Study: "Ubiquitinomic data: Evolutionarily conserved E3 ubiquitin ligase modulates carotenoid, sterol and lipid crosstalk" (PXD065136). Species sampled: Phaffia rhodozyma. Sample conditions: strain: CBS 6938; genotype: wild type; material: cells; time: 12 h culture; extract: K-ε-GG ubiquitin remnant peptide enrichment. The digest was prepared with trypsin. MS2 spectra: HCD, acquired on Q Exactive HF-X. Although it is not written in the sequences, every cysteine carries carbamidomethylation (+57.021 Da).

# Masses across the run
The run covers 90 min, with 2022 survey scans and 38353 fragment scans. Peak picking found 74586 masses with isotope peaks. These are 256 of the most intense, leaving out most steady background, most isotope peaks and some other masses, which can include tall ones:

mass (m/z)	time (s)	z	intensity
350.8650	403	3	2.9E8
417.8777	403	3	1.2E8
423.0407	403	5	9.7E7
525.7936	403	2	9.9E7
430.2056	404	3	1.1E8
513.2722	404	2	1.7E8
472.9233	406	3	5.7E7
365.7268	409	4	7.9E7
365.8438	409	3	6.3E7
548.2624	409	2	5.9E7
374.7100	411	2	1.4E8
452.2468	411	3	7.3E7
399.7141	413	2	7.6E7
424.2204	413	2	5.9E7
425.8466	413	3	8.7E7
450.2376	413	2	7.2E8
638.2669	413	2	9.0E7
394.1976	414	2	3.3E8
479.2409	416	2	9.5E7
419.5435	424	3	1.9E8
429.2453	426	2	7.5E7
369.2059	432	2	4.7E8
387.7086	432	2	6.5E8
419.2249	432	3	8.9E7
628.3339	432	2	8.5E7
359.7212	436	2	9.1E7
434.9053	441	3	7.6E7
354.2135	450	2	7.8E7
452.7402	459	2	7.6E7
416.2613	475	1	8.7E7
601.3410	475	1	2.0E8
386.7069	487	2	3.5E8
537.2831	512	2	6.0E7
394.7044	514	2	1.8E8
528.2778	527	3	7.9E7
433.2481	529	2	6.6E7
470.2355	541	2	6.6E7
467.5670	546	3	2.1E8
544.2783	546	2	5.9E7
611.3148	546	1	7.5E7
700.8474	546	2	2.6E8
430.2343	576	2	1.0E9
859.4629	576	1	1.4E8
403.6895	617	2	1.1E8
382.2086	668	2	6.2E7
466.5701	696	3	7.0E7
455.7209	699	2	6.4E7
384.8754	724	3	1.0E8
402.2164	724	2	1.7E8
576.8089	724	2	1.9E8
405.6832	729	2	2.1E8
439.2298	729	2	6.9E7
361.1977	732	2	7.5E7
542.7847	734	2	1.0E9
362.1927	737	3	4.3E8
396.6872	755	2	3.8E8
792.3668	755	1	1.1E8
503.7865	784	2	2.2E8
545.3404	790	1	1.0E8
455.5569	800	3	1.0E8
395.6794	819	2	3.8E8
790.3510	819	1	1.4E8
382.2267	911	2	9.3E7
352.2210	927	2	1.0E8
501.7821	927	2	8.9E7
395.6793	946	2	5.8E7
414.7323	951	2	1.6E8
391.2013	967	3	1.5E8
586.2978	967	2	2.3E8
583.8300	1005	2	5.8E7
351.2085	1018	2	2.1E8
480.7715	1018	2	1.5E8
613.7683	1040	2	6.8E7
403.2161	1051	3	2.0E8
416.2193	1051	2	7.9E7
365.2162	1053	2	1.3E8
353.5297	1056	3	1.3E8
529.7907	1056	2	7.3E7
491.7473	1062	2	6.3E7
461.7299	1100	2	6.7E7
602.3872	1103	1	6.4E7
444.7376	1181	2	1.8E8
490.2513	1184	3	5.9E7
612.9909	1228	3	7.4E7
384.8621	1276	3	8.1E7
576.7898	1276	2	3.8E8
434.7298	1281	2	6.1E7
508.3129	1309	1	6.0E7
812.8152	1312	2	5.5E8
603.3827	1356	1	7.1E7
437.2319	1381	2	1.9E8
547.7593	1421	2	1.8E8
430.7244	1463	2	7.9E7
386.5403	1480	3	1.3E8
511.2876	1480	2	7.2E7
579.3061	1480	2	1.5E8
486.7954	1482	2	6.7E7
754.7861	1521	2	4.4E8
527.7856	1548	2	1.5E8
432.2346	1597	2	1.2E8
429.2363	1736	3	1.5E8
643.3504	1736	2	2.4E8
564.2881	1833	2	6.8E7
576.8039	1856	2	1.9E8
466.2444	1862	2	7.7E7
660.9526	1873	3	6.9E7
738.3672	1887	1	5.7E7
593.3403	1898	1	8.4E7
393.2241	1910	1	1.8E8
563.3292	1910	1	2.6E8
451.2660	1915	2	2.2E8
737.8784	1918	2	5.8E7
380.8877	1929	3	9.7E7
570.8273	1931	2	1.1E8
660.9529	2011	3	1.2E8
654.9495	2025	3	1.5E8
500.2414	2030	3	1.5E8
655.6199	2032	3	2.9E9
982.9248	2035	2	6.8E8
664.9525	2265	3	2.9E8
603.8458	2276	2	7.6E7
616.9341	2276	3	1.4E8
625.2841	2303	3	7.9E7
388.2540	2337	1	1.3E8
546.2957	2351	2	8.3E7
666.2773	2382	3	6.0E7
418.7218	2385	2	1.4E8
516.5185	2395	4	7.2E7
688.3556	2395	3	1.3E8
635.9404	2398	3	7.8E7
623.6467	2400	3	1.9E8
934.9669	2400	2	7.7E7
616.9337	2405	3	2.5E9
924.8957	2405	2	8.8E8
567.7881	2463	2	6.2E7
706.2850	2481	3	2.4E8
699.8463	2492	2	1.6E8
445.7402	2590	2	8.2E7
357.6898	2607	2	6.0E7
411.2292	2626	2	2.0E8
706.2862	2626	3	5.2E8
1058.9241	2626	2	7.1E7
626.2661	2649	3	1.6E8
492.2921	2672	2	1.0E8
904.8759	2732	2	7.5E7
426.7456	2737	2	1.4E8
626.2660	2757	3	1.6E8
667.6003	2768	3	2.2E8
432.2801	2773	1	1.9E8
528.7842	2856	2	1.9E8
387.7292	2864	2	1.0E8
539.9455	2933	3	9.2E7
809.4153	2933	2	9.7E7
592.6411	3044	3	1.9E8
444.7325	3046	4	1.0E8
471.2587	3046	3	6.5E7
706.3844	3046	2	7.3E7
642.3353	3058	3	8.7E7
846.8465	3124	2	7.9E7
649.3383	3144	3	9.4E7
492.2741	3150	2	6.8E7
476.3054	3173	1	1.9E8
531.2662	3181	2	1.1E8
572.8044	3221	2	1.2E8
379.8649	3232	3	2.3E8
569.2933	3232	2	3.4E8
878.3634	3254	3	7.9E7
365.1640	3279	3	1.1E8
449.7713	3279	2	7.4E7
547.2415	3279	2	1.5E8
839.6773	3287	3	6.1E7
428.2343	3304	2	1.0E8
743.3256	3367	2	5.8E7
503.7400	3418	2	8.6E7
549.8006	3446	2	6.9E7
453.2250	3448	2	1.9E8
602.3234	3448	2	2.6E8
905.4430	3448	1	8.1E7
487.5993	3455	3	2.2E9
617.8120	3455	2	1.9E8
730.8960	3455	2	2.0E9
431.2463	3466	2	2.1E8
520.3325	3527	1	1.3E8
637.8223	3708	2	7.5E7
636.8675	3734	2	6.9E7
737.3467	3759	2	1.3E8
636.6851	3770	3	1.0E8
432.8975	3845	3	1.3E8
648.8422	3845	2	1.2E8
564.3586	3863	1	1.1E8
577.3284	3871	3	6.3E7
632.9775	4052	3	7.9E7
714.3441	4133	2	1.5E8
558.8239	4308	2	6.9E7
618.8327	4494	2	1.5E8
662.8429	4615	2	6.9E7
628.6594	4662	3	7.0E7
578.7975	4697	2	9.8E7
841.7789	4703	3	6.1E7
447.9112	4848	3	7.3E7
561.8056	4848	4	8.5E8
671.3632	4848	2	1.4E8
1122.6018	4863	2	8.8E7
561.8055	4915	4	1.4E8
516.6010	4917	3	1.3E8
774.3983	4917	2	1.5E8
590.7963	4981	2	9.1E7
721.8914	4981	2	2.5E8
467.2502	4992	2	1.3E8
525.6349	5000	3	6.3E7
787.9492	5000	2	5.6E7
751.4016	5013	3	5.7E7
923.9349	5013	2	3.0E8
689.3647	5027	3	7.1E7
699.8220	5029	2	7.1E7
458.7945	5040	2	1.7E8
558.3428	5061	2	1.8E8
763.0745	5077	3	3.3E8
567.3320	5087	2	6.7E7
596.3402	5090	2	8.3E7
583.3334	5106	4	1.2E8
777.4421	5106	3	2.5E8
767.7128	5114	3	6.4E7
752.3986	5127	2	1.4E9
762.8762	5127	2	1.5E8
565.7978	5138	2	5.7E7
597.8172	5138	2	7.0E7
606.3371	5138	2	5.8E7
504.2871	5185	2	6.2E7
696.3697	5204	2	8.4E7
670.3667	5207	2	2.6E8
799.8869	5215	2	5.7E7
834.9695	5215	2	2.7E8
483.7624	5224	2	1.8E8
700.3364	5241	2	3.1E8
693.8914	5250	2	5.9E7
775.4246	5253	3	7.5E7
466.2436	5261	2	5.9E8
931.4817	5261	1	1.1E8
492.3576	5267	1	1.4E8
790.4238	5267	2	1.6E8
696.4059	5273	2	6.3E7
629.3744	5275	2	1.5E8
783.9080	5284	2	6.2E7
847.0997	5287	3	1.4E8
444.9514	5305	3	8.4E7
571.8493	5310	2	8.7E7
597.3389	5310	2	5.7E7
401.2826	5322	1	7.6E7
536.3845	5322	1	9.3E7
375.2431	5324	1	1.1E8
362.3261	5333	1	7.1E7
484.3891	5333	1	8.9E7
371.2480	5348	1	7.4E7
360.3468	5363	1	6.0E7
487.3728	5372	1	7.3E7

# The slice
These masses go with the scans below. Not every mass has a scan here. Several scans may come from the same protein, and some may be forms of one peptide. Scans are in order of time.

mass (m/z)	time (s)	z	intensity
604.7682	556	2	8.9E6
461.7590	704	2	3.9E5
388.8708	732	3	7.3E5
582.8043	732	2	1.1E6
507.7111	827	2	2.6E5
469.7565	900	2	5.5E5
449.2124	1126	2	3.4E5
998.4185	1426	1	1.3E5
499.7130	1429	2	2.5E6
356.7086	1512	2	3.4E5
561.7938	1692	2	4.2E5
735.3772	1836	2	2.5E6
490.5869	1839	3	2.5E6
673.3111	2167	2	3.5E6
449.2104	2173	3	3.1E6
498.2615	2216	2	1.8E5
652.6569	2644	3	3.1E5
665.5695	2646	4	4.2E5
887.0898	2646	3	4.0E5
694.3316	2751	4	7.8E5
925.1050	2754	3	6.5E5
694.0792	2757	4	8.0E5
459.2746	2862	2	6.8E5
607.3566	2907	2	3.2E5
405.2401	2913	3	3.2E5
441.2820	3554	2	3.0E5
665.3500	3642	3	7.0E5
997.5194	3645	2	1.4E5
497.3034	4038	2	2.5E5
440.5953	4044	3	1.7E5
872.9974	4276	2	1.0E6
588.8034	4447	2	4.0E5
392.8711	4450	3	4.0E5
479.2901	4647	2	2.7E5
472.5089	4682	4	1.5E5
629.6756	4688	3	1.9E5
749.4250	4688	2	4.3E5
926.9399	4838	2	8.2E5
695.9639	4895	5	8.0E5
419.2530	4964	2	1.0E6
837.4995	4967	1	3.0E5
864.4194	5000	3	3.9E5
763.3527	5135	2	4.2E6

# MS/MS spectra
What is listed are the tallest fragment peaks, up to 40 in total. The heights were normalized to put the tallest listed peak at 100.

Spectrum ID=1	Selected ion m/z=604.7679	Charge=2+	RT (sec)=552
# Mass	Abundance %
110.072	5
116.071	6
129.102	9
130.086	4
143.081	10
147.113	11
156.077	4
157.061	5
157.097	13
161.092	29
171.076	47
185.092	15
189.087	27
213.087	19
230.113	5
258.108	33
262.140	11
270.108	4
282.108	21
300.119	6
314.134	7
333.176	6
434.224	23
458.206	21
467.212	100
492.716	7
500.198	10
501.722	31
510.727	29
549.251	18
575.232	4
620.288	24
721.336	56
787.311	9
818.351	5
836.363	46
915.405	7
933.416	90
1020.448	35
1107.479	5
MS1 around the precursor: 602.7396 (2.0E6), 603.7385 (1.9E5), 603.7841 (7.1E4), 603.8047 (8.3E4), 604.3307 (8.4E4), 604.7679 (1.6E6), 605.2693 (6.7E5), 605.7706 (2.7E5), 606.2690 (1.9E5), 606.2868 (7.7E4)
Annotation: 129.102: y1-H2O | 130.086: y1-NH3 | 147.113: y1 | 157.097: int(SP-CO) | 161.092: a2 | 171.076: b2-H2O | 185.092: int(SP) | 189.087: b2 | 213.087: int(PD) | 258.108: b3-H2O | 262.140: y2 | 282.108: int(SPD-H2O) | 300.119: int(SPD) | 314.134: int(PDT) | 333.176: y3 | 434.224: y4 | 458.206: y9-H2O^2+ | 467.212: y9^2+ | 500.198: int(PDTAD) | 501.722: y10-H2O^2+ | 510.727: y10^2+ | 549.251: y5 | 620.288: y6 | 721.336: y7 | 818.351: y8-H2O | 836.363: y8 | 915.405: y9-H2O | 933.416: y9 | 1020.448: y10 | 1107.479: y11
Candidates, best first:
#1 TSSPDTADTADK [99%]
Source protein: Uncharacterized protein (A0A0F7SW48, Phaffia rhodozyma)

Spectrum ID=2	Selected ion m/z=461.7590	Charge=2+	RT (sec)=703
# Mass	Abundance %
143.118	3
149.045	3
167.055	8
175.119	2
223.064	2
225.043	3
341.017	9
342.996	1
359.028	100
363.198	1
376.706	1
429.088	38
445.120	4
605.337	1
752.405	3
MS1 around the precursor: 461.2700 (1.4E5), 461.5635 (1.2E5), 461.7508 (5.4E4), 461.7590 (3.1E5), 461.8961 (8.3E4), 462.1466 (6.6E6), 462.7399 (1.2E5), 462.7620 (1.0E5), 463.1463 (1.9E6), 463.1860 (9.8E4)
Annotation: 143.118: a2 | 175.119: y1 | 363.198: y3 | 376.706: y5^2+ | 605.337: y4 | 752.405: y5
Candidates, best first:
#1 AVFK[GG]STR [90%]
Source protein: Glycoside hydrolase, family 16 (A0A0F7SR47, Phaffia rhodozyma)

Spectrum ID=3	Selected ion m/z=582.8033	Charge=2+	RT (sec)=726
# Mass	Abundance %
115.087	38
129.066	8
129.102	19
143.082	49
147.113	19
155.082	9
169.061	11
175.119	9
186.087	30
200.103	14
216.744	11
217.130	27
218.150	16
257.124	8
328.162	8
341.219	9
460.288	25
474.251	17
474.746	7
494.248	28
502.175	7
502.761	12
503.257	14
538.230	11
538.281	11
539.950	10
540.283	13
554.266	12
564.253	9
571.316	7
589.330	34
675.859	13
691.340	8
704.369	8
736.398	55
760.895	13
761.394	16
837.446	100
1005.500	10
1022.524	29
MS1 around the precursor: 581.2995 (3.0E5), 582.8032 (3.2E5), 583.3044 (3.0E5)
Annotation: 115.087: a2 | 129.066: int(AG) | 129.102: y1-H2O | 143.082: b2 | 147.113: y1 | 186.087: int(GQ) | 200.103: b3 | 218.150: y2 | 257.124: int(AGQ) | 328.162: b4 | 460.288: y3 | 474.251: y7-H2O^2+ | 474.746: y7-NH3^2+ | 502.761: y8-H2O^2+ | 503.257: y8-NH3^2+ | 538.281: y9-H2O^2+ | 571.316: y4-H2O | 589.330: y4 | 736.398: y5 | 837.446: y6 | 1005.500: y8-NH3 | 1022.524: y8
Candidates, best first:
#1 AAGQTFEK[GG]AK [99%]
Source protein: Secretory carrier membrane protein (A0A0F7SFR6, Phaffia rhodozyma)

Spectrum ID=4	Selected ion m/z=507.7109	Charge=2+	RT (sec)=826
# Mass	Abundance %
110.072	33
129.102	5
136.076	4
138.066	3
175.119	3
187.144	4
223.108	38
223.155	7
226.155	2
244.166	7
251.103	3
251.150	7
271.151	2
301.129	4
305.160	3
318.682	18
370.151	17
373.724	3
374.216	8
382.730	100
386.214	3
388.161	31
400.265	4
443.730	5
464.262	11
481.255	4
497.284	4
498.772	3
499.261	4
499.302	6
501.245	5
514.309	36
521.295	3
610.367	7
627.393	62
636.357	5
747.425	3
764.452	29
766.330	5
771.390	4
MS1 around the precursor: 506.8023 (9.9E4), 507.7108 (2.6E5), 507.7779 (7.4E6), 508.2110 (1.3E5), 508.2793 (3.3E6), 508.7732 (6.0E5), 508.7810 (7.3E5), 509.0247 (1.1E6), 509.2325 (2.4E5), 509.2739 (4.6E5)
Annotation: 136.076: imm. Y | 175.119: y1 | 386.214: y3 | 766.330: y6
Candidates, best first:
#1 TM[Oxidation]CGYNPR [90%]
Source protein: Protein kinase inhibitor (A0A0F7SX06, Phaffia rhodozyma)
Probably co-isolated: SYHLNRPK, 2+, precursor 507.78. Ions: 244.166: y2 | 251.103: b2 | 388.161: b3 | 400.265: y3 | 501.245: b4 | 514.309: y4 | 627.393: y5 | 764.452: y6 | 771.390: b6

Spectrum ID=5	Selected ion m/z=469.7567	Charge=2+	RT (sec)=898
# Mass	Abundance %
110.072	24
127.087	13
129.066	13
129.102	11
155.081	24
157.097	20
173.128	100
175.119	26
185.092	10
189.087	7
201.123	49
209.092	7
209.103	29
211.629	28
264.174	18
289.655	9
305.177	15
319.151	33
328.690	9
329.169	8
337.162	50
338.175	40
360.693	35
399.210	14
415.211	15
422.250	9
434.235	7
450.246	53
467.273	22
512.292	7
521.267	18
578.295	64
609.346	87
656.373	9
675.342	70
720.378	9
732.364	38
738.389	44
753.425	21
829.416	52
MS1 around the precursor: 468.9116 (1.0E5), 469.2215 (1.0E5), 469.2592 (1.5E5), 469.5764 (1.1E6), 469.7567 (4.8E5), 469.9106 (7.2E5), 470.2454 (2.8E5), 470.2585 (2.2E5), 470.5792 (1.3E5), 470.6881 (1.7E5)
Annotation: 110.072: imm. H | 173.128: a2 | 175.119: y1 | 201.123: b2 | 305.177: y5^2+ | 360.693: y6-H2O^2+ | 399.210: y3 | 512.292: y4 | 609.346: y5 | 720.378: y6-H2O | 738.389: y6
Candidates, best first:
#1 TVEPLSHR [99%]
Source protein: Thioredoxin/protein disulfide isomerase (A0A0F7SKF4, Phaffia rhodozyma)

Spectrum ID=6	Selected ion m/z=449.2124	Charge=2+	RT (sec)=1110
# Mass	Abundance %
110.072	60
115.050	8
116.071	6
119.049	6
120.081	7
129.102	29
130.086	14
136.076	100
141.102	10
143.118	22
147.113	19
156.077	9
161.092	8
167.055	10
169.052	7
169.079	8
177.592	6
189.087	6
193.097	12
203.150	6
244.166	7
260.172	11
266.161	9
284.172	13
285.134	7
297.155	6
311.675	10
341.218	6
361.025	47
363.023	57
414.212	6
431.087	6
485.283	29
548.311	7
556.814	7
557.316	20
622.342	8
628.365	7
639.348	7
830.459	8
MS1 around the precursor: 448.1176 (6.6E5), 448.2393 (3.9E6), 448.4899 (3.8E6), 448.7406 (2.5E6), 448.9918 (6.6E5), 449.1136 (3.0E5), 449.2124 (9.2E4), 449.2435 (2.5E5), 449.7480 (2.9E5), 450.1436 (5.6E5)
Annotation: 129.102: y1-H2O | 130.086: y1-NH3 | 147.113: y1 | 161.092: a2 | 189.087: b2
Candidates, best first:
#1 STCIMTGK [85%]
Source protein: Mitochondrial 40s ribosomal protein mrp2 (A0A0F7SQW4, Phaffia rhodozyma)

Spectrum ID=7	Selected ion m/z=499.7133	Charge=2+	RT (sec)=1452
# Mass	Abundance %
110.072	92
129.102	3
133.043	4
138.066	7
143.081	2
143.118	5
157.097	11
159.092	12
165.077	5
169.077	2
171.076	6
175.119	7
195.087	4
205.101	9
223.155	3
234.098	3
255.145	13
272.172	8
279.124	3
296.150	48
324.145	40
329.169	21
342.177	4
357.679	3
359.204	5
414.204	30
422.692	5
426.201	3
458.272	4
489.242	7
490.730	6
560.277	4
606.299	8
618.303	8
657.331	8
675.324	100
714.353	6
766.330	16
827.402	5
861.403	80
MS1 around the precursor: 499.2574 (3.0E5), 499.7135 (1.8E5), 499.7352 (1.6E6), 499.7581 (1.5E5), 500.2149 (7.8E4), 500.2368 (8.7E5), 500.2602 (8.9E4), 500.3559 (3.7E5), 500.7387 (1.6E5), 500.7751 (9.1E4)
Annotation: 133.043: imm. C(cam) | 175.119: y1 | 205.101: a2 | 255.145: y2-NH3 | 272.172: y2 | 606.299: y5 | 766.330: y6
Candidates, best first:
#1 TMCGYNPR [90%]
Source protein: Protein kinase inhibitor (A0A0F7SX06, Phaffia rhodozyma)
Probably co-isolated: HWGCVSPR, 2+, precursor 499.74. Ions: 324.145: b2 | 359.204: y3 | 458.272: y4 | 618.303: y5 | 675.324: y6 | 861.403: y7

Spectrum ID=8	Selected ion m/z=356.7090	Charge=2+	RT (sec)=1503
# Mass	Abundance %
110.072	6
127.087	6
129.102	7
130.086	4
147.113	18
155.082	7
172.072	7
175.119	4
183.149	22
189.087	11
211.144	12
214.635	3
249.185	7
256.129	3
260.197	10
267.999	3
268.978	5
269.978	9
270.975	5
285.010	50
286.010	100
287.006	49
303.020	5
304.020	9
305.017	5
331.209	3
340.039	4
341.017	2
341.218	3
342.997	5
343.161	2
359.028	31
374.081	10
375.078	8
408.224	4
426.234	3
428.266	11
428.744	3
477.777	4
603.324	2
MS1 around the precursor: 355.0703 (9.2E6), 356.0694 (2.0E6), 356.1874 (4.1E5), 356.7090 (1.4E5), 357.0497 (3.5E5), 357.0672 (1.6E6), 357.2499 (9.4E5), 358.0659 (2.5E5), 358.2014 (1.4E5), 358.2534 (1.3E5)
Annotation: 172.072: b2 | 175.119: y1 | 214.635: y4^2+ | 331.209: y3 | 428.266: y4
Candidates, best first:
#1 GNLPGVR [45%]
Source protein: Mitochondrial 40s ribosomal protein mrp2 (A0A0F7SQW4, Phaffia rhodozyma), if the peptide is right

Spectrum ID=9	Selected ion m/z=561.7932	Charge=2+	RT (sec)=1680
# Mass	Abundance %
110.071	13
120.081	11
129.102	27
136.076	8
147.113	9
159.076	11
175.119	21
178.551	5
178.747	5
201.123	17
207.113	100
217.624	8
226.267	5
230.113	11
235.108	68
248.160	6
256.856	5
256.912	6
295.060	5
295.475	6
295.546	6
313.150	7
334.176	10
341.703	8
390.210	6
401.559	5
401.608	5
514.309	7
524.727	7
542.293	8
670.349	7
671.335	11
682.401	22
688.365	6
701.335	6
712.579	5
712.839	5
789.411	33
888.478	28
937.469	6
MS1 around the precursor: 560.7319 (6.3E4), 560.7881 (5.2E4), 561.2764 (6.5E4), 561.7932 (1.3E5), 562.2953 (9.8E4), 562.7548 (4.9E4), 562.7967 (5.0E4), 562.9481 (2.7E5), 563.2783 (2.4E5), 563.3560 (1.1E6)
Annotation: 120.081: imm. F | 129.102: y1-H2O | 147.113: y1 | 201.123: int(VT) | 207.113: a2 | 230.113: int(TQ) | 235.108: b2 | 248.160: y2 | 313.150: int(PTN) | 334.176: b3 | 542.293: y5-H2O | 670.349: y6-H2O | 671.335: y6-NH3 | 688.365: y6 | 789.411: y7 | 888.478: y8
Candidates, best first:
#1 SFVTQPTNTK [99%]
Source protein: FOG: Ankyrin repeat (A0A0F7SHR0, Phaffia rhodozyma)

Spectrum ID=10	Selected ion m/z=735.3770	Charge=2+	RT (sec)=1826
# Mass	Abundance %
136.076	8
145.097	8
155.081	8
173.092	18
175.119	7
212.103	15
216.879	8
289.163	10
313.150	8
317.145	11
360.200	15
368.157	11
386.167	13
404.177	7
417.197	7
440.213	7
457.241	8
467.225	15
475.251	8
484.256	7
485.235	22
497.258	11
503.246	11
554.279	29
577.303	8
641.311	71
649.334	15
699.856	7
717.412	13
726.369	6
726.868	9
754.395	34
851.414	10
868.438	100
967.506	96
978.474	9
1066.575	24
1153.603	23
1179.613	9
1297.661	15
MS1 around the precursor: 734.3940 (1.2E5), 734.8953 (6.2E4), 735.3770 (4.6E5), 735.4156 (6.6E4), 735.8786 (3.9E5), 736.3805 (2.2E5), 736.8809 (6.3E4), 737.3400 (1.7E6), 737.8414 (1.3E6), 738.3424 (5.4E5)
Annotation: 145.097: a2 | 155.081: b2-H2O | 173.092: b2 | 175.119: y1 | 212.103: b3-H2O | 289.163: y2 | 317.145: b4 | 360.200: y3 | 386.167: b5-H2O | 404.177: b5 | 475.251: y9-H2O^2+ | 484.256: y9^2+ | 485.235: b6-H2O | 497.258: y4 | 503.246: b6 | 554.279: y5 | 577.303: y11^2+ | 641.311: y6 | 649.334: y13^2+ | 699.856: y14^2+ | 726.369: precursor-H2O^2+ | 726.868: precursor-NH3^2+ | 754.395: y7 | 851.414: y8-NH3 | 868.438: y8 | 967.506: y9 | 1066.575: y10 | 1153.603: y11 | 1297.661: y13
Candidates, best first:
#1 ATGSSVVNLSGHANR [99%]
Source protein: Uncharacterized protein (A0A0F7SW48, Phaffia rhodozyma)

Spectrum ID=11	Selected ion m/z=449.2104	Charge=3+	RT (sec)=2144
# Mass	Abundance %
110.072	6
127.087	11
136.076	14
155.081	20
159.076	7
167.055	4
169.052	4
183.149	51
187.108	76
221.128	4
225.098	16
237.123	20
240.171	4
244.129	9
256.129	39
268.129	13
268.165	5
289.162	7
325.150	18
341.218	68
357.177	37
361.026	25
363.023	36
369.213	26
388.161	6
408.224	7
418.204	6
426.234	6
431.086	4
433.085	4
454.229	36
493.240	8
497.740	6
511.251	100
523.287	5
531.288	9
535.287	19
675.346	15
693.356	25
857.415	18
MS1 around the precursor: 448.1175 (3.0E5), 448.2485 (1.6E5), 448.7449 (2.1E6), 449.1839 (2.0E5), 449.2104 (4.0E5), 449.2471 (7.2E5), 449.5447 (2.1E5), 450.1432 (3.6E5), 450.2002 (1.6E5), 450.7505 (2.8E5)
Annotation: 110.072: imm. H | 136.076: imm. Y | 237.123: a2 | 289.162: y2 | 418.204: y3 | 497.740: y7^2+ | 531.288: y4 | 857.415: y6
Candidates, best first:
#1 TYSHYYLENR [90%]
Source protein: Zinc-binding oxidoreductase (A0A0F7SWA6, Phaffia rhodozyma)

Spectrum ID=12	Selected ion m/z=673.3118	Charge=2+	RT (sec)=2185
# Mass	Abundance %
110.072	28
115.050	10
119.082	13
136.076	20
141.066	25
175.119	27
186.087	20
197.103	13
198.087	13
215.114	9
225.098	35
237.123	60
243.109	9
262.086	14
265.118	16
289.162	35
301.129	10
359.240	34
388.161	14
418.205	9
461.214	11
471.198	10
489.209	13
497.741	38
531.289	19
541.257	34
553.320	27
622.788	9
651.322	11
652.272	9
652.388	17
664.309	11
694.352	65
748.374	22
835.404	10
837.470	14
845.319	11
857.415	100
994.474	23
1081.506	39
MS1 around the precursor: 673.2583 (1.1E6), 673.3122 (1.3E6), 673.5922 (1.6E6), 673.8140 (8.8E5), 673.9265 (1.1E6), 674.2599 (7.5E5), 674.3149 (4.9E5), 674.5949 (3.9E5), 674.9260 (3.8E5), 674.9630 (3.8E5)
The same neutral mass as scan 11, at another charge. The peaks in common include that scan's y2, y3, y4, y6 and y7^2+.
Annotation: 110.072: imm. H | 136.076: imm. Y | 175.119: y1 | 197.103: int(SH-CO) | 225.098: int(SH) | 237.123: a2 | 265.118: b2 | 289.162: y2 | 301.129: int(HY) | 388.161: int(YSH) | 418.205: y3 | 461.214: a4 | 471.198: b4-H2O | 489.209: b4 | 497.741: y7^2+ | 531.289: y4 | 541.257: y8^2+ | 622.788: y9^2+ | 652.272: b5 | 664.309: precursor-H2O^2+ | 694.352: y5 | 857.415: y6 | 994.474: y7 | 1081.506: y8
Candidates, best first:
#1 TYSHYYLENR [99%]
Source protein: Zinc-binding oxidoreductase (A0A0F7SWA6, Phaffia rhodozyma)

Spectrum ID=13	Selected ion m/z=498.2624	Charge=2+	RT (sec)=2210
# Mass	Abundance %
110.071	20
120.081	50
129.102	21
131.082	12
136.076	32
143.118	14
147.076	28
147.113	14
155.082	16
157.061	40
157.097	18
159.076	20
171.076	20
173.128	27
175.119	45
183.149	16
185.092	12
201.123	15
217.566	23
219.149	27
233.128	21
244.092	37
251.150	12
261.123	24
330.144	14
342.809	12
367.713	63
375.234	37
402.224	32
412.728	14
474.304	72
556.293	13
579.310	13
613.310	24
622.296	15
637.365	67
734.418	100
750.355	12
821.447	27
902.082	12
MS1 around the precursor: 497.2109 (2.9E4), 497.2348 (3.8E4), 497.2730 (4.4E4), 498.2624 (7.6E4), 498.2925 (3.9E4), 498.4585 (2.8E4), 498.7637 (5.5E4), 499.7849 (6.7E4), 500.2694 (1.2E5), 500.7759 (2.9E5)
Annotation: 136.076: imm. Y | 147.076: a2 | 157.061: b2-H2O | 157.097: int(SP-CO) | 173.128: int(LS-CO) | 175.119: y1 | 185.092: int(SP) | 201.123: int(LS) | 233.128: int(PY-CO) | 244.092: b3-H2O | 261.123: int(PY) | 367.713: y6^2+ | 375.234: y3 | 402.224: y7-H2O^2+ | 474.304: y4 | 637.365: y5 | 734.418: y6 | 821.447: y7
Candidates, best first:
#1 SSSPYVLSR [99%]
Source protein: Polyadenylation factor I complex, subunit, Yth1 (CPSF subunit) (A0A0F7SG45, Phaffia rhodozyma)

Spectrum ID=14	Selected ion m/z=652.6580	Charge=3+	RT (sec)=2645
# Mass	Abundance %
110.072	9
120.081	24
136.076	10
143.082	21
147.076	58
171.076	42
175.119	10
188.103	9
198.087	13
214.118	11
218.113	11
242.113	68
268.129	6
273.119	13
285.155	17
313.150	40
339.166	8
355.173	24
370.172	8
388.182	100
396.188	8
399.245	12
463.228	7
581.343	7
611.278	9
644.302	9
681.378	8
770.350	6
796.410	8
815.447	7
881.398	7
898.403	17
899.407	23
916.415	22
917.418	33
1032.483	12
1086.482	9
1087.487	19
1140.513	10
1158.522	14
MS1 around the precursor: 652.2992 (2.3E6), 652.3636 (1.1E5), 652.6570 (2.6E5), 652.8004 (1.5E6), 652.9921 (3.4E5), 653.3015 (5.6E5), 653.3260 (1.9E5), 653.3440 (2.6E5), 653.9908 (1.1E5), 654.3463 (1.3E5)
Annotation: 110.072: imm. H | 136.076: imm. Y | 147.076: y1 | 218.113: y2 | 355.173: y3 | 399.245: b2 | 463.228: b7^2+ | 581.343: y5 | 681.378: b5 | 770.350: y14-H2O^2+ | 796.410: b6 | 815.447: y7
Candidates, best first:
#1 RK[GG]PGQDETDYALIHAQ [99%]
Source protein: Uncharacterized protein (A0A0F7SW48, Phaffia rhodozyma)

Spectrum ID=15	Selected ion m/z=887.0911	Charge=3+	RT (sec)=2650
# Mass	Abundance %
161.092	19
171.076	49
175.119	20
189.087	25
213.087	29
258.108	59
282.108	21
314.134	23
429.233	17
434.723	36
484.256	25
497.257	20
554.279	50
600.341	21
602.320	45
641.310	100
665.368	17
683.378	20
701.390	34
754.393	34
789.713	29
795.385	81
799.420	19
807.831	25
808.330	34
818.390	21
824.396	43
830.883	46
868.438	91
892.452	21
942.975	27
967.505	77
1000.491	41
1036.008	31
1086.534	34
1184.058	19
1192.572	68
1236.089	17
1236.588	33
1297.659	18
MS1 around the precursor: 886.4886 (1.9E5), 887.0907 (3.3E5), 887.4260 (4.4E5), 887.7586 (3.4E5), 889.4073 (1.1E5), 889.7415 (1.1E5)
Relative to scan 10, this peptide measures about 1189.51 Da heavier. Recurring here: that scan's y4, y5, y6, y7, y8, y9, y9^2+ and y13.
Annotation: 161.092: a2 | 171.076: b2-H2O | 175.119: y1 | 189.087: b2 | 213.087: int(PD) | 258.108: b3-H2O | 314.134: int(PDT) | 434.723: y8^2+ | 484.256: y9^2+ | 497.257: y4 | 554.279: y5 | 641.310: y6 | 754.393: y7 | 795.385: y24^3+ | 799.420: y16^2+ | 824.396: y25^3+ | 868.438: y8 | 892.452: y18^2+ | 942.975: y19^2+ | 967.505: y9 | 1000.491: y20^2+ | 1036.008: y21^2+ | 1086.534: y22^2+ | 1184.058: y24-NH3^2+ | 1192.572: y24^2+ | 1236.089: y25^2+ | 1236.588: y25^2+ isotope | 1297.659: y13
Candidates, best first:
#1 TSSPDTADTADKATGSSVVNLSGHANR [99%]
Source protein: Uncharacterized protein (A0A0F7SW48, Phaffia rhodozyma)

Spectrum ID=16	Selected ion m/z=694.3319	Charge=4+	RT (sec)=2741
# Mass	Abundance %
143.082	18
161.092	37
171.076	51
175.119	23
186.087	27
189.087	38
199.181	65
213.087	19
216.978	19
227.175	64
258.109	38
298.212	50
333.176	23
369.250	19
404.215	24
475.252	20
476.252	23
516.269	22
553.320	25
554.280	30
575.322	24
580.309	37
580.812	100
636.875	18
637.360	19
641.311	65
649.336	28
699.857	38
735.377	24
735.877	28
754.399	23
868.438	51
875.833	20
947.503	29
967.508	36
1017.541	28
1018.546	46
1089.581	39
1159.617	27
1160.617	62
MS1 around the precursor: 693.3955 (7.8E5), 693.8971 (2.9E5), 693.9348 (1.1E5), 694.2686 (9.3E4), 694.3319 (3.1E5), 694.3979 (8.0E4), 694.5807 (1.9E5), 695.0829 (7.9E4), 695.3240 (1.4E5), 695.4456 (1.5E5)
Annotation: 161.092: a2 | 171.076: b2-H2O | 175.119: y1 | 189.087: b2 | 258.109: b3-H2O | 475.252: y9-H2O^2+ | 554.280: y5 | 641.311: y6 | 649.336: y13^2+ | 699.857: y14^2+ | 735.377: y15^2+ | 735.877: y15^2+ isotope | 754.399: y7 | 868.438: y8 | 967.508: y9
Candidates, best first:
#1 TSSPDTADTADK[GG]ATGSSVVNLSGHANR picked at isotope +1 [90%]
Source protein: Uncharacterized protein (A0A0F7SW48, Phaffia rhodozyma)

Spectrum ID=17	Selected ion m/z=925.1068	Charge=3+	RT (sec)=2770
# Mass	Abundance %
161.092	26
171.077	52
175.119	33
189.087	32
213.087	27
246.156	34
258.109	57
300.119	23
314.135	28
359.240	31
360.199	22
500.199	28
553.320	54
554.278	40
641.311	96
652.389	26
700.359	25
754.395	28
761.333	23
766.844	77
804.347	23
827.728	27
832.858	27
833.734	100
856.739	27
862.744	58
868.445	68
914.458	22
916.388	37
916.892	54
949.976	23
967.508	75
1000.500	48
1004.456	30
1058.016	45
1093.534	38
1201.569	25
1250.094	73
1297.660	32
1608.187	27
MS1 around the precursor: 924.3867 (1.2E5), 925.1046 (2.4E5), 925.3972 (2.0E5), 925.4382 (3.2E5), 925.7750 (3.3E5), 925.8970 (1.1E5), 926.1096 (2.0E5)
Against scan 15, the neutral mass is about 114.05 Da heavier. Recurring here: scan 15's b2, y1, y5, y6, y7, y8, y9 and y13.
Annotation: 161.092: a2 | 171.077: b2-H2O | 175.119: y1 | 189.087: b2 | 258.109: b3-H2O | 300.119: int(SPD) | 314.135: int(PDT) | 360.199: y3 | 500.199: int(PDTAD) | 554.278: y5 | 641.311: y6 | 754.395: y7 | 868.445: y8 | 967.508: y9 | 1297.660: y13
Candidates, best first:
#1 TSSPDTADTADK[GG]ATGSSVVNLSGHANR [90%]
Source protein: Uncharacterized protein (A0A0F7SW48, Phaffia rhodozyma)

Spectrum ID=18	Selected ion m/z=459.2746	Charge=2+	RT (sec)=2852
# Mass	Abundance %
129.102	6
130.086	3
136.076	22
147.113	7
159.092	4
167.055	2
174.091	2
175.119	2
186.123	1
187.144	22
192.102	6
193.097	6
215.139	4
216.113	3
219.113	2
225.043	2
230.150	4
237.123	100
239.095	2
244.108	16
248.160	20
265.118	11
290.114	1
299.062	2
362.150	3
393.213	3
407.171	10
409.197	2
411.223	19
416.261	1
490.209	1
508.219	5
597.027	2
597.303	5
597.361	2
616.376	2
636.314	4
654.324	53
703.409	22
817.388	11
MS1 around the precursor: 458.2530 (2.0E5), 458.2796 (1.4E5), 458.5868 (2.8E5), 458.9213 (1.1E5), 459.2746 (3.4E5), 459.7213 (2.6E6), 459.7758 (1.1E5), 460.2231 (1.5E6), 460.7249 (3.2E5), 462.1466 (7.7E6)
Annotation: 175.119: y1 | 187.144: a2 | 215.139: b2 | 416.261: y3 | 616.376: y5 | 703.409: y6
Candidates, best first:
#1 TLSSIQLR [90%]
Source protein: Conserved oligomeric Golgi complex subunit 1 (A0A0F7SR60, Phaffia rhodozyma)

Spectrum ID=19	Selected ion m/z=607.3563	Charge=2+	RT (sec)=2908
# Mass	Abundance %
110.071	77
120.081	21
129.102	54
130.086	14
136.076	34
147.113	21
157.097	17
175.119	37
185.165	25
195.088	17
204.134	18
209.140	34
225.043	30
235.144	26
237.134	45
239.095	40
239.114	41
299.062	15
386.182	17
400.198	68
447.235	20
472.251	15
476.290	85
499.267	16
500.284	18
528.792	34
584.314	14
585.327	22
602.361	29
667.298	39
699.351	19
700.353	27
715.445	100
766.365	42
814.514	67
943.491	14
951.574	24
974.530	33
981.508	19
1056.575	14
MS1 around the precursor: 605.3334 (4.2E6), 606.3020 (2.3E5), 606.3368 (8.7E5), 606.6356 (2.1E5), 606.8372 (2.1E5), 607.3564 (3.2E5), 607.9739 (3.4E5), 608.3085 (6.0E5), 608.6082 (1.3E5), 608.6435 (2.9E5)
Annotation: 110.071: imm. H | 136.076: imm. Y | 175.119: y1 | 209.140: int(VH-CO) | 235.144: a2 | 237.134: int(VH) | 400.198: b3 | 476.290: y8^2+ | 499.267: b4 | 602.361: y5 | 715.445: y6 | 814.514: y7 | 951.574: y8
Candidates, best first:
#1 YVHVIVQVTR [99%]
Source protein: FOG: Ankyrin repeat (A0A0F7SHR0, Phaffia rhodozyma)

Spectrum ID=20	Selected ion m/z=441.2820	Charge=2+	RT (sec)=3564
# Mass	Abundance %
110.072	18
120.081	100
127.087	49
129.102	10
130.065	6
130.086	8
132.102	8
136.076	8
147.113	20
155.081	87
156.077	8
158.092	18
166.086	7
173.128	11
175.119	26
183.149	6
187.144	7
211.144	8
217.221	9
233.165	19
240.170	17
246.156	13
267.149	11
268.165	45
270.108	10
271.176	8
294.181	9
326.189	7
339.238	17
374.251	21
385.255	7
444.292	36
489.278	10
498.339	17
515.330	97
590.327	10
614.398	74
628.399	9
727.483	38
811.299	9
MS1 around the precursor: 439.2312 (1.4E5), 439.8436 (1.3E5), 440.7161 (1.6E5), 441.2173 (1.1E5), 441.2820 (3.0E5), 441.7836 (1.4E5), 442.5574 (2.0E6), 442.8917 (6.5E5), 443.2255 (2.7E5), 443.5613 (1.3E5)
Annotation: 127.087: a2 | 155.081: b2 | 158.092: y1-NH3 | 175.119: y1 | 183.149: int(PL-CO) | 211.144: int(PL) | 240.170: a3 | 268.165: b3 | 271.176: y2-NH3 | 444.292: y4 | 515.330: y5 | 614.398: y6 | 727.483: y7
Candidates, best first:
#1 GPLVAGVLR [99%]
Source protein: Protein kinase inhibitor (A0A0F7SX06, Phaffia rhodozyma)

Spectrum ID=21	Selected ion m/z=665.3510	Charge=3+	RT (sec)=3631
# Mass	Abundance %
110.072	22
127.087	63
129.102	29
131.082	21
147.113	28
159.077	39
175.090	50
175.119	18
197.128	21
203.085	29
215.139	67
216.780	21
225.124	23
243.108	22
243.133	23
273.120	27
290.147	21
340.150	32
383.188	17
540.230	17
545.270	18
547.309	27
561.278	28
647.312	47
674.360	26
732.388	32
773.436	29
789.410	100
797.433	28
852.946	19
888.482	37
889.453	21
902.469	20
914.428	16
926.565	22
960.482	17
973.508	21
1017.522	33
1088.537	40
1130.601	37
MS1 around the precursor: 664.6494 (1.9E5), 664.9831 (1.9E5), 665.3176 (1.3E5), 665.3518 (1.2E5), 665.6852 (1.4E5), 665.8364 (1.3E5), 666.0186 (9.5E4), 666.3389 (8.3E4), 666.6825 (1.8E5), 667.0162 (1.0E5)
Annotation: 110.072: imm. H | 129.102: y1-H2O | 131.082: a2 | 147.113: y1 | 159.077: b2 | 197.128: int(TI-H2O) | 215.139: int(TI) | 225.124: int(LE-H2O) | 243.108: int(NQ) | 243.133: int(LE) | 273.120: b3 | 383.188: b8^2+ | 545.270: b11-NH3^2+ | 547.309: y5 | 732.388: y7 | 789.410: y8 | 797.433: y16^2+ | 852.946: y17-NH3^2+ | 888.482: y9 | 960.482: b10-NH3 | 1017.522: y10 | 1130.601: y11
Candidates, best first:
#1 TGNQGVAHVLEVGGQGTIEK [99%]
Source protein: Zinc-binding oxidoreductase (A0A0F7SWA6, Phaffia rhodozyma)

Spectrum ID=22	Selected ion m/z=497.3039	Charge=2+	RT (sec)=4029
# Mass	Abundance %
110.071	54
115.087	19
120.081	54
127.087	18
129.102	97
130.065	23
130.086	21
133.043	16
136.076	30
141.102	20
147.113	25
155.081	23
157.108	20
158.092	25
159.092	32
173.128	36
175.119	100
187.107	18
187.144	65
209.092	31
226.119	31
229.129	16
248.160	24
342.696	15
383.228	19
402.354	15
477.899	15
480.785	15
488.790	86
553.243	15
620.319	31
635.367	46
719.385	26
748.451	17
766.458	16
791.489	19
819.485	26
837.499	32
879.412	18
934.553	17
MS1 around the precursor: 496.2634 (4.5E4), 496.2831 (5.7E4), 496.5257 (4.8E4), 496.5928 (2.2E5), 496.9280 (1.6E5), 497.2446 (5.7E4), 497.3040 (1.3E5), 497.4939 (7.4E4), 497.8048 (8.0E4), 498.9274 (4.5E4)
Annotation: 120.081: imm. F | 157.108: y1-H2O | 158.092: y1-NH3 | 175.119: y1 | 229.129: y2-NH3 | 488.790: precursor-NH3^2+ | 635.367: b5 | 748.451: b6 | 766.458: y6 | 791.489: a7 | 819.485: b7 | 837.499: y7
Candidates, best first:
#1 RAFLFIAR [99%]
Source protein: Mitochondrial 40s ribosomal protein mrp2 (A0A0F7SQW4, Phaffia rhodozyma)

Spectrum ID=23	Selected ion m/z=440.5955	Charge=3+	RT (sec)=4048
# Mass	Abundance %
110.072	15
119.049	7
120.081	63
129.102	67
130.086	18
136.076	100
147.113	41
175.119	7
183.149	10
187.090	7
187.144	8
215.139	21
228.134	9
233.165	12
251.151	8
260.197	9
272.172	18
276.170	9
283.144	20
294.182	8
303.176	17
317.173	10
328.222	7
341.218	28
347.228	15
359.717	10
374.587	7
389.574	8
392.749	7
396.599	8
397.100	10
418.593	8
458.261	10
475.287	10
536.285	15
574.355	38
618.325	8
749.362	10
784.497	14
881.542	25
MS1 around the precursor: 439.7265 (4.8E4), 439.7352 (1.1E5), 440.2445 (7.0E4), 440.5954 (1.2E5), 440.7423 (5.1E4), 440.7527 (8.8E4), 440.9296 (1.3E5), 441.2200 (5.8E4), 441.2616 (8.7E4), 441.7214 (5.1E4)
Annotation: 120.081: imm. F | 129.102: y1-H2O | 130.086: y1-NH3 | 136.076: imm. Y | 147.113: y1 | 228.134: int(VQ) | 260.197: y2 | 276.170: int(FK) | 283.144: a2 | 317.173: b5^2+ | 341.218: int(IVQ) | 347.228: y3 | 392.749: y7^2+ | 458.261: y4-NH3 | 475.287: y4 | 536.285: b4 | 574.355: y5 | 784.497: y7 | 881.542: y8
Candidates, best first:
#1 YFKPPIVQSLK [99%]
Source protein: Peptidyl-prolyl cis-trans isomerase (A0A0F7SPP4, Phaffia rhodozyma)

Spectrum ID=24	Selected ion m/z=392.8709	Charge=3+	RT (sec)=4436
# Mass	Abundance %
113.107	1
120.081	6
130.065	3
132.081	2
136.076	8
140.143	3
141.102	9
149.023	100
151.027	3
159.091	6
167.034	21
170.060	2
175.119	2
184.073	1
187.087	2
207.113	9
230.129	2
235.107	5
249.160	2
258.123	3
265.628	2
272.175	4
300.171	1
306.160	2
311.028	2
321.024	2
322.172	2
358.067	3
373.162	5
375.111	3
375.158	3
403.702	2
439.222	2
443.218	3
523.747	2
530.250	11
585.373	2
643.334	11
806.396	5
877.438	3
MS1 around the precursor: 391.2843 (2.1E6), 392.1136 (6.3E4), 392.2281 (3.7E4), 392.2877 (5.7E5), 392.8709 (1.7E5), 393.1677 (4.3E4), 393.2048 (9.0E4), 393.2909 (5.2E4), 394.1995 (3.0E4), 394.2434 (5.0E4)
Annotation: 136.076: imm. Y | 159.091: imm. W | 175.119: y1 | 265.628: y4^2+ | 272.175: a2 | 300.171: b2 | 306.160: y2 | 322.172: y5^2+ | 403.702: y6^2+ | 439.222: y7^2+ | 443.218: y3 | 523.747: y8-NH3^2+ | 530.250: y4 | 643.334: y5 | 806.396: y6 | 877.438: y7
Candidates, best first:
#1 LWAYLSHMR [99%]
Source protein: Secretory carrier membrane protein (A0A0F7SFR6, Phaffia rhodozyma)

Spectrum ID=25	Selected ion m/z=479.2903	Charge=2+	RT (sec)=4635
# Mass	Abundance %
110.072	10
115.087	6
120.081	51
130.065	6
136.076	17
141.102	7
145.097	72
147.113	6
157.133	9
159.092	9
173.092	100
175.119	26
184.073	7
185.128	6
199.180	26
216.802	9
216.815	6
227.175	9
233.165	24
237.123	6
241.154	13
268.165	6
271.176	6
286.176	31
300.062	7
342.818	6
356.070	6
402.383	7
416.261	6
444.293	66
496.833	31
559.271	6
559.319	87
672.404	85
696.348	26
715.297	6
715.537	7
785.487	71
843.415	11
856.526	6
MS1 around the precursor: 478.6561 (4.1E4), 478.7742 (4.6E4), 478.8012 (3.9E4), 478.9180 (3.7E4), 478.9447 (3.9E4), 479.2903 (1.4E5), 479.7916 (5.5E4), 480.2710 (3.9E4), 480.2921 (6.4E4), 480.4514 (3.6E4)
Annotation: 145.097: a2 | 157.133: int(AL-CO) | 173.092: b2 | 175.119: y1 | 185.128: int(AL) | 199.180: int(LL-CO) | 227.175: int(LL) | 268.165: b3-H2O | 271.176: y2-NH3 | 286.176: b3 | 444.293: y4 | 559.319: y5 | 672.404: y6 | 785.487: y7 | 856.526: y8
Candidates, best first:
#1 TALLDGVLR [99%]
Source protein: Conserved oligomeric Golgi complex subunit 1 (A0A0F7SR60, Phaffia rhodozyma)

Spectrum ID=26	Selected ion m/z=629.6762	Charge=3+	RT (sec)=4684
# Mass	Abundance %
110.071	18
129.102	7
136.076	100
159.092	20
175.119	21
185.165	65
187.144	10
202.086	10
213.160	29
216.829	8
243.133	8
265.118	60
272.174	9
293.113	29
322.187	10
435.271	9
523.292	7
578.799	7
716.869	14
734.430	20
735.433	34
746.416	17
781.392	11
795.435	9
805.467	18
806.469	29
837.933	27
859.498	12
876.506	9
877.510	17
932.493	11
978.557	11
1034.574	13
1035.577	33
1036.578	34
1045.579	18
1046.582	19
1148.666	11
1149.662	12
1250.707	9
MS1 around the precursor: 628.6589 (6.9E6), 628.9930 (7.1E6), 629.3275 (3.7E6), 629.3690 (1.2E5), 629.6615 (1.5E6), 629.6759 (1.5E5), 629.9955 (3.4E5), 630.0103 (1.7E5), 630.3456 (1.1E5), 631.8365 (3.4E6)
Annotation: 110.071: imm. H | 136.076: imm. Y | 175.119: y1 | 185.165: a2 | 213.160: b2 | 578.799: y10^2+ | 716.869: y12^2+ | 781.392: y13^2+ | 795.435: y7 | 837.933: y14^2+ | 932.493: y8
Candidates, best first:
#1 IVLEYLSHHTYLATAR [90%]
Source protein: LisH motif-containing protein (A0A0F7SHB8, Phaffia rhodozyma)

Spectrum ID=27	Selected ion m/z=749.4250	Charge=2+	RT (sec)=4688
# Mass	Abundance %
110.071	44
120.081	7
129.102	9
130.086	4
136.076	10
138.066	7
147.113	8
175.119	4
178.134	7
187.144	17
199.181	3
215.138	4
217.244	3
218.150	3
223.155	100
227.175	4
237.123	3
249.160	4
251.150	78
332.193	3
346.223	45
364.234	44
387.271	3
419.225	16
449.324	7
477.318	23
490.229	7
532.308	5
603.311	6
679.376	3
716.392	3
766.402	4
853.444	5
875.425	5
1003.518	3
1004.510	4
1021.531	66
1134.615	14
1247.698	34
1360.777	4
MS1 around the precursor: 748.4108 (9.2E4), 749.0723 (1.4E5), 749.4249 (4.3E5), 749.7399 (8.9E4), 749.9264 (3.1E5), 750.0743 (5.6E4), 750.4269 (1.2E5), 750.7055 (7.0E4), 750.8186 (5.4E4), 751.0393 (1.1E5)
Annotation: 110.071: imm. H | 120.081: imm. F | 129.102: y1-H2O | 130.086: y1-NH3 | 147.113: y1 | 199.181: int(IL-CO) | 218.150: y2 | 223.155: a2 | 227.175: int(IL) | 251.150: b2 | 332.193: y3 | 346.223: b3-H2O | 364.234: b3 | 419.225: y4 | 449.324: a4 | 477.318: b4 | 490.229: int(PASSF) | 532.308: y5 | 603.311: int(PASSFI) | 679.376: y6 | 766.402: y7 | 853.444: y8 | 1003.518: y10-H2O | 1004.510: y10-NH3 | 1021.531: y10 | 1134.615: y11 | 1247.698: y12 | 1360.777: y13
Candidates, best first:
#1 HILLPASSFISNAK [99%]
Source protein: Protein kinase inhibitor (A0A0F7SX06, Phaffia rhodozyma)

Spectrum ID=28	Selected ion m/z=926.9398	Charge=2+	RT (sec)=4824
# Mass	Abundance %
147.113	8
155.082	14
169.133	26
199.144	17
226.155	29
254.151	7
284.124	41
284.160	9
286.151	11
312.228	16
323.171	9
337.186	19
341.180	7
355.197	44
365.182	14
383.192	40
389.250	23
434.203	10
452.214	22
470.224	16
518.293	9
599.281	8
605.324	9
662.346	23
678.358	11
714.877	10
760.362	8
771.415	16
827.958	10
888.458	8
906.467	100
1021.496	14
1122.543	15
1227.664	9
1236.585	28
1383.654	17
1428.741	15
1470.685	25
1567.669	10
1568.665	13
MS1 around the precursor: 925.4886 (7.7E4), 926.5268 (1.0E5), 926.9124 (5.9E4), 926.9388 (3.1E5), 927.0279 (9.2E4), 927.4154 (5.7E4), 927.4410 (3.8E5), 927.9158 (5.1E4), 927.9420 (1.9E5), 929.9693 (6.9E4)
Annotation: 147.113: y1 | 155.082: int(GP) | 254.151: int(GPV) | 284.124: b3 | 284.160: int(PVS) | 341.180: int(GPVS) | 355.197: a4 | 365.182: b4-H2O | 383.192: b4 | 389.250: y2 | 452.214: b5-H2O | 470.224: b5 | 518.293: y3 | 599.281: b6-H2O | 605.324: y4 | 662.346: y5 | 760.362: int(PFGSEK[GG]) | 888.458: y7-H2O | 906.467: y7 | 1021.496: y8 | 1122.543: y9 | 1236.585: y10 | 1383.654: y11 | 1470.685: y12
Candidates, best first:
#1 [Acetyl]-SGPVSFNTDPFGSEK[GG]K [99%]
Source protein: Glycoside hydrolase, family 16 (A0A0F7SR47, Phaffia rhodozyma)

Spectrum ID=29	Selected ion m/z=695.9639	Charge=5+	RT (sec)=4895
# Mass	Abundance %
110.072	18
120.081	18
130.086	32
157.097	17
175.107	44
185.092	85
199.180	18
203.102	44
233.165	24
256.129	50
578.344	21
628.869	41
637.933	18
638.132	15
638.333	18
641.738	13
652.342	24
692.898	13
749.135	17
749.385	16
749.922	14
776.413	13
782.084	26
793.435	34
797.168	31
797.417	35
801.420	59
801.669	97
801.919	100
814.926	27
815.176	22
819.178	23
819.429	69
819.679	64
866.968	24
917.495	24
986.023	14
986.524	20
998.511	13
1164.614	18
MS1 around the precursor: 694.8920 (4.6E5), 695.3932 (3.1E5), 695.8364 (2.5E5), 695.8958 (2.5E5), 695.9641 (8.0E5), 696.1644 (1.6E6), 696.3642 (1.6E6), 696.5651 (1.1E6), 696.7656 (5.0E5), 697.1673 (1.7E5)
Annotation: 110.072: imm. H | 120.081: imm. F | 175.107: a2 | 185.092: b2-H2O | 203.102: b2 | 256.129: b3-H2O | 578.344: y10^2+ | 628.869: y11^2+ | 692.898: y12^2+ | 749.922: y13^2+ | 782.084: y20^3+ | 793.435: y14^2+ | 866.968: y15^2+ | 917.495: y16^2+ | 986.023: y17^2+ | 986.524: y17^2+ isotope
Candidates, best first:
#1 TTAPLCHTIHPYIHTFSNQTSTEALLRPIR [90%]
Source protein: carnosine N-methyltransferase (A0A0F7SLH3, Phaffia rhodozyma)

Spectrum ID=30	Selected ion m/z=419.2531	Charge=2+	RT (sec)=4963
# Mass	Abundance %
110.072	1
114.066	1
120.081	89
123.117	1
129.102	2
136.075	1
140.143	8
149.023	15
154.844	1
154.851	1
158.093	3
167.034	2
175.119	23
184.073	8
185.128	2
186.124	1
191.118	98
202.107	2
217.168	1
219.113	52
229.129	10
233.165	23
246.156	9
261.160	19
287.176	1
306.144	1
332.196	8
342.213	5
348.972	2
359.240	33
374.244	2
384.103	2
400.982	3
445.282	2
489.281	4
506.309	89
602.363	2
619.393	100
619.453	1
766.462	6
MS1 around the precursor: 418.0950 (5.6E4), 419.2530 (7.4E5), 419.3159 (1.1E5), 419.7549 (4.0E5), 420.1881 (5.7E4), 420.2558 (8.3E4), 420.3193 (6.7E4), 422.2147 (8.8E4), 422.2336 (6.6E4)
Annotation: 120.081: imm. F | 158.093: y1-NH3 | 175.119: y1 | 185.128: int(IA) | 191.118: a2 | 219.113: b2 | 229.129: y2-NH3 | 233.165: int(FL-CO) | 246.156: y2 | 261.160: int(FL) | 332.196: b3 | 342.213: y3-NH3 | 359.240: y3 | 374.244: int(LFI) | 445.282: int(LFIA) | 489.281: y4-NH3 | 506.309: y4 | 602.363: y5-NH3 | 619.393: y5 | 766.462: y6
Candidates, best first:
#1 AFLFIAR [99%]
Source protein: Mitochondrial 40s ribosomal protein mrp2 (A0A0F7SQW4, Phaffia rhodozyma)

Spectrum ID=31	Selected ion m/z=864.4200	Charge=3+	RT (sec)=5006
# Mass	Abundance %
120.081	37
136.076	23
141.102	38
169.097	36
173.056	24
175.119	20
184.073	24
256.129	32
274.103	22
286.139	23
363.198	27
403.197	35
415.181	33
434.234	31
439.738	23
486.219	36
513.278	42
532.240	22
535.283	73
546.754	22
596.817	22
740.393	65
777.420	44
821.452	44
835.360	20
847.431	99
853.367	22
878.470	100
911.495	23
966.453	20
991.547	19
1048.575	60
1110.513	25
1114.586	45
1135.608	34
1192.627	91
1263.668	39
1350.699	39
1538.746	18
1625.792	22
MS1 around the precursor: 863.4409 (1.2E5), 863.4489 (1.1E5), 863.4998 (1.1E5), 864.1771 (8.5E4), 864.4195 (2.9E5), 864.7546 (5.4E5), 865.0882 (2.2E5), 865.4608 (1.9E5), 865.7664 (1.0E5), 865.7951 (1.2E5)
Annotation: 120.081: imm. F | 136.076: imm. Y | 141.102: a2 | 169.097: b2 | 175.119: y1 | 256.129: b3 | 363.198: y3 | 403.197: b4 | 434.234: y4 | 439.738: y7^2+ | 532.240: int(PSFAE) | 535.283: y5 | 596.817: y11^2+ | 777.420: y6 | 835.360: b8-H2O | 853.367: b8 | 878.470: y7 | 966.453: b9 | 991.547: y8 | 1048.575: y9 | 1110.513: b11 | 1135.608: y10 | 1192.627: y11 | 1263.668: y12 | 1350.699: y13 | 1538.746: y15 | 1625.792: y16
Candidates, best first:
#1 APSFAESYISGMSAGSGLTK[GG]TATSR [99%]
Source protein: Glycoside hydrolase, family 16 (A0A0F7SR47, Phaffia rhodozyma)

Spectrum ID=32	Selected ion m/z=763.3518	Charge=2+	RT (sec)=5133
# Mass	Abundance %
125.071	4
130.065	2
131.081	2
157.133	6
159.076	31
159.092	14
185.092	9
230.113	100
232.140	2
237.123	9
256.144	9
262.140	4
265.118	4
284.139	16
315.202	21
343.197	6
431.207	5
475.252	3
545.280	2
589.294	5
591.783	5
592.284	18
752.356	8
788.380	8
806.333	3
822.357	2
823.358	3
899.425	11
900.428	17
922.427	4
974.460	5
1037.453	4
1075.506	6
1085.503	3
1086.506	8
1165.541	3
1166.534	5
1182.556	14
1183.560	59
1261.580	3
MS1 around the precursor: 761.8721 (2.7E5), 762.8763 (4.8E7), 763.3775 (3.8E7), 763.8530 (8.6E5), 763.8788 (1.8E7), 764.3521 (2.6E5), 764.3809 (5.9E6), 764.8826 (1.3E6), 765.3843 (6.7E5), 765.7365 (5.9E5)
Annotation: 159.092: imm. W | 237.123: a2 | 265.118: b2 | 545.280: y4 | 788.380: y6 | 974.460: y7 | 1075.506: y8 | 1261.580: y9
Candidates, best first:
#1 TYWTWGWNQQR [90%]
Source protein: Glycoside hydrolase, family 16 (A0A0F7SR47, Phaffia rhodozyma)
Probably co-isolated: TGAIPWFYNNVDK, 2+, precursor 762.88. Ions: 159.076: b2 | 230.113: b3 | 262.140: y2 | 343.197: b4 | 475.252: y4 | 589.294: y5 | 752.356: y6 | 899.425: y7 | 1085.503: y8 | 1182.556: y9

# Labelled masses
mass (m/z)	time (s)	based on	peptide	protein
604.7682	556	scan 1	TSSPDTADTADK	Uncharacterized protein (A0A0F7SW48)
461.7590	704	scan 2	AVFK[GG]STR	Glycoside hydrolase, family 16 (A0A0F7SR47)
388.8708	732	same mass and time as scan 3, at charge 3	AAGQTFEK[GG]AK	Secretory carrier membrane protein (A0A0F7SFR6)
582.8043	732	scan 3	AAGQTFEK[GG]AK	Secretory carrier membrane protein (A0A0F7SFR6)
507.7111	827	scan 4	TM[Oxidation]CGYNPR	Protein kinase inhibitor (A0A0F7SX06)
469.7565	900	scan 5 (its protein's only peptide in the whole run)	TVEPLSHR	Thioredoxin/protein disulfide isomerase (A0A0F7SKF4) (rests on one peptide)
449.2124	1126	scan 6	STCIMTGK	Mitochondrial 40s ribosomal protein mrp2 (A0A0F7SQW4)
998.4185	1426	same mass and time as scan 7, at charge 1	TMCGYNPR	Protein kinase inhibitor (A0A0F7SX06)
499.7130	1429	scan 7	TMCGYNPR	Protein kinase inhibitor (A0A0F7SX06)
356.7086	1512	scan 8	GNLPGVR (only a guess)	Mitochondrial 40s ribosomal protein mrp2 (A0A0F7SQW4), if the peptide is right
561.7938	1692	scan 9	SFVTQPTNTK	FOG: Ankyrin repeat (A0A0F7SHR0)
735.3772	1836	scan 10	ATGSSVVNLSGHANR	Uncharacterized protein (A0A0F7SW48)
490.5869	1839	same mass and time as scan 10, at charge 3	ATGSSVVNLSGHANR	Uncharacterized protein (A0A0F7SW48)
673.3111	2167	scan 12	TYSHYYLENR	Zinc-binding oxidoreductase (A0A0F7SWA6)
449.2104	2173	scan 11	TYSHYYLENR	Zinc-binding oxidoreductase (A0A0F7SWA6)
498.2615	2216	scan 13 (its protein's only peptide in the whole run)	SSSPYVLSR	Polyadenylation factor I complex, subunit, Yth1 (CPSF subunit) (A0A0F7SG45) (rests on one peptide)
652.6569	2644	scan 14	RK[GG]PGQDETDYALIHAQ	Uncharacterized protein (A0A0F7SW48)
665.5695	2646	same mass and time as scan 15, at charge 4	TSSPDTADTADKATGSSVVNLSGHANR	Uncharacterized protein (A0A0F7SW48)
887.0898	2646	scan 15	TSSPDTADTADKATGSSVVNLSGHANR	Uncharacterized protein (A0A0F7SW48)
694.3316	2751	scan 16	TSSPDTADTADK[GG]ATGSSVVNLSGHANR picked at isotope +1	Uncharacterized protein (A0A0F7SW48)
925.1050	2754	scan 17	TSSPDTADTADK[GG]ATGSSVVNLSGHANR	Uncharacterized protein (A0A0F7SW48)
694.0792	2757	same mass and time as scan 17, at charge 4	TSSPDTADTADK[GG]ATGSSVVNLSGHANR	Uncharacterized protein (A0A0F7SW48)
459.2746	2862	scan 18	TLSSIQLR	Conserved oligomeric Golgi complex subunit 1 (A0A0F7SR60)
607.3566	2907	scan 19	YVHVIVQVTR	FOG: Ankyrin repeat (A0A0F7SHR0)
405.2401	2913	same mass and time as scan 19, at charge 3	YVHVIVQVTR	FOG: Ankyrin repeat (A0A0F7SHR0)
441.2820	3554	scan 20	GPLVAGVLR	Protein kinase inhibitor (A0A0F7SX06)
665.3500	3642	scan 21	TGNQGVAHVLEVGGQGTIEK	Zinc-binding oxidoreductase (A0A0F7SWA6)
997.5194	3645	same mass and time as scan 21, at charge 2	TGNQGVAHVLEVGGQGTIEK	Zinc-binding oxidoreductase (A0A0F7SWA6)
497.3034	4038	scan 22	RAFLFIAR	Mitochondrial 40s ribosomal protein mrp2 (A0A0F7SQW4)
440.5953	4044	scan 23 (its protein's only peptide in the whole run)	YFKPPIVQSLK	Peptidyl-prolyl cis-trans isomerase (A0A0F7SPP4) (rests on one peptide)
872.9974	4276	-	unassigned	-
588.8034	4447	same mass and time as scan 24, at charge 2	LWAYLSHMR	Secretory carrier membrane protein (A0A0F7SFR6)
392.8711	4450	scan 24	LWAYLSHMR	Secretory carrier membrane protein (A0A0F7SFR6)
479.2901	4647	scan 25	TALLDGVLR	Conserved oligomeric Golgi complex subunit 1 (A0A0F7SR60)
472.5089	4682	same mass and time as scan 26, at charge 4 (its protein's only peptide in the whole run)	IVLEYLSHHTYLATAR	LisH motif-containing protein (A0A0F7SHB8) (rests on one peptide)
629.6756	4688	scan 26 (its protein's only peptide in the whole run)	IVLEYLSHHTYLATAR	LisH motif-containing protein (A0A0F7SHB8) (rests on one peptide)
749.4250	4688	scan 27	HILLPASSFISNAK	Protein kinase inhibitor (A0A0F7SX06)
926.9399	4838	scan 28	[Acetyl]-SGPVSFNTDPFGSEK[GG]K	Glycoside hydrolase, family 16 (A0A0F7SR47)
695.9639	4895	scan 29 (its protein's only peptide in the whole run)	TTAPLCHTIHPYIHTFSNQTSTEALLRPIR	carnosine N-methyltransferase (A0A0F7SLH3) (rests on one peptide)
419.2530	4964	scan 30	AFLFIAR	Mitochondrial 40s ribosomal protein mrp2 (A0A0F7SQW4)
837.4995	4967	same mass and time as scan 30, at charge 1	AFLFIAR	Mitochondrial 40s ribosomal protein mrp2 (A0A0F7SQW4)
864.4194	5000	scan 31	APSFAESYISGMSAGSGLTK[GG]TATSR	Glycoside hydrolase, family 16 (A0A0F7SR47)
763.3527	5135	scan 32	TYWTWGWNQQR	Glycoside hydrolase, family 16 (A0A0F7SR47)

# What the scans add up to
- Scans 1, 10, 14, 15, 16 and 17: 4 peptides of Uncharacterized protein (A0A0F7SW48, Phaffia rhodozyma). These scans cover residues 16-42 and 72-87 of its 162 residues.
- Scans 2, 28, 31 and 32: 4 peptides of Glycoside hydrolase, family 16 (A0A0F7SR47, Phaffia rhodozyma). These scans cover residues 2-17, 66-90, 117-123 and 364-374 of its 518 residues.
- Scans 3 and 24: 2 peptides of Secretory carrier membrane protein (A0A0F7SFR6, Phaffia rhodozyma). These scans cover residues 247-256 and 264-272 of its 274 residues.
- Scans 4, 7, 20 and 27: 3 peptides of Protein kinase inhibitor (A0A0F7SX06, Phaffia rhodozyma). These scans cover residues 251-258, 286-299 and 428-436 of its 788 residues.
- Scans 6, 22 and 30: 3 peptides of Mitochondrial 40s ribosomal protein mrp2 (A0A0F7SQW4, Phaffia rhodozyma). These scans cover residues 98-105 and 135-142 of its 174 residues. Scan 8 may belong here too.
- Scans 9 and 19: 2 peptides of FOG: Ankyrin repeat (A0A0F7SHR0, Phaffia rhodozyma). These scans cover residues 742-751 and 1032-1041 of its 1344 residues.
- Scans 11, 12 and 21: 2 peptides of Zinc-binding oxidoreductase (A0A0F7SWA6, Phaffia rhodozyma). These scans cover residues 31-40 and 268-287 of its 394 residues.
- Scans 18 and 25: 2 peptides of Conserved oligomeric Golgi complex subunit 1 (A0A0F7SR60, Phaffia rhodozyma). These scans cover residues 725-733 and 950-957 of its 1086 residues.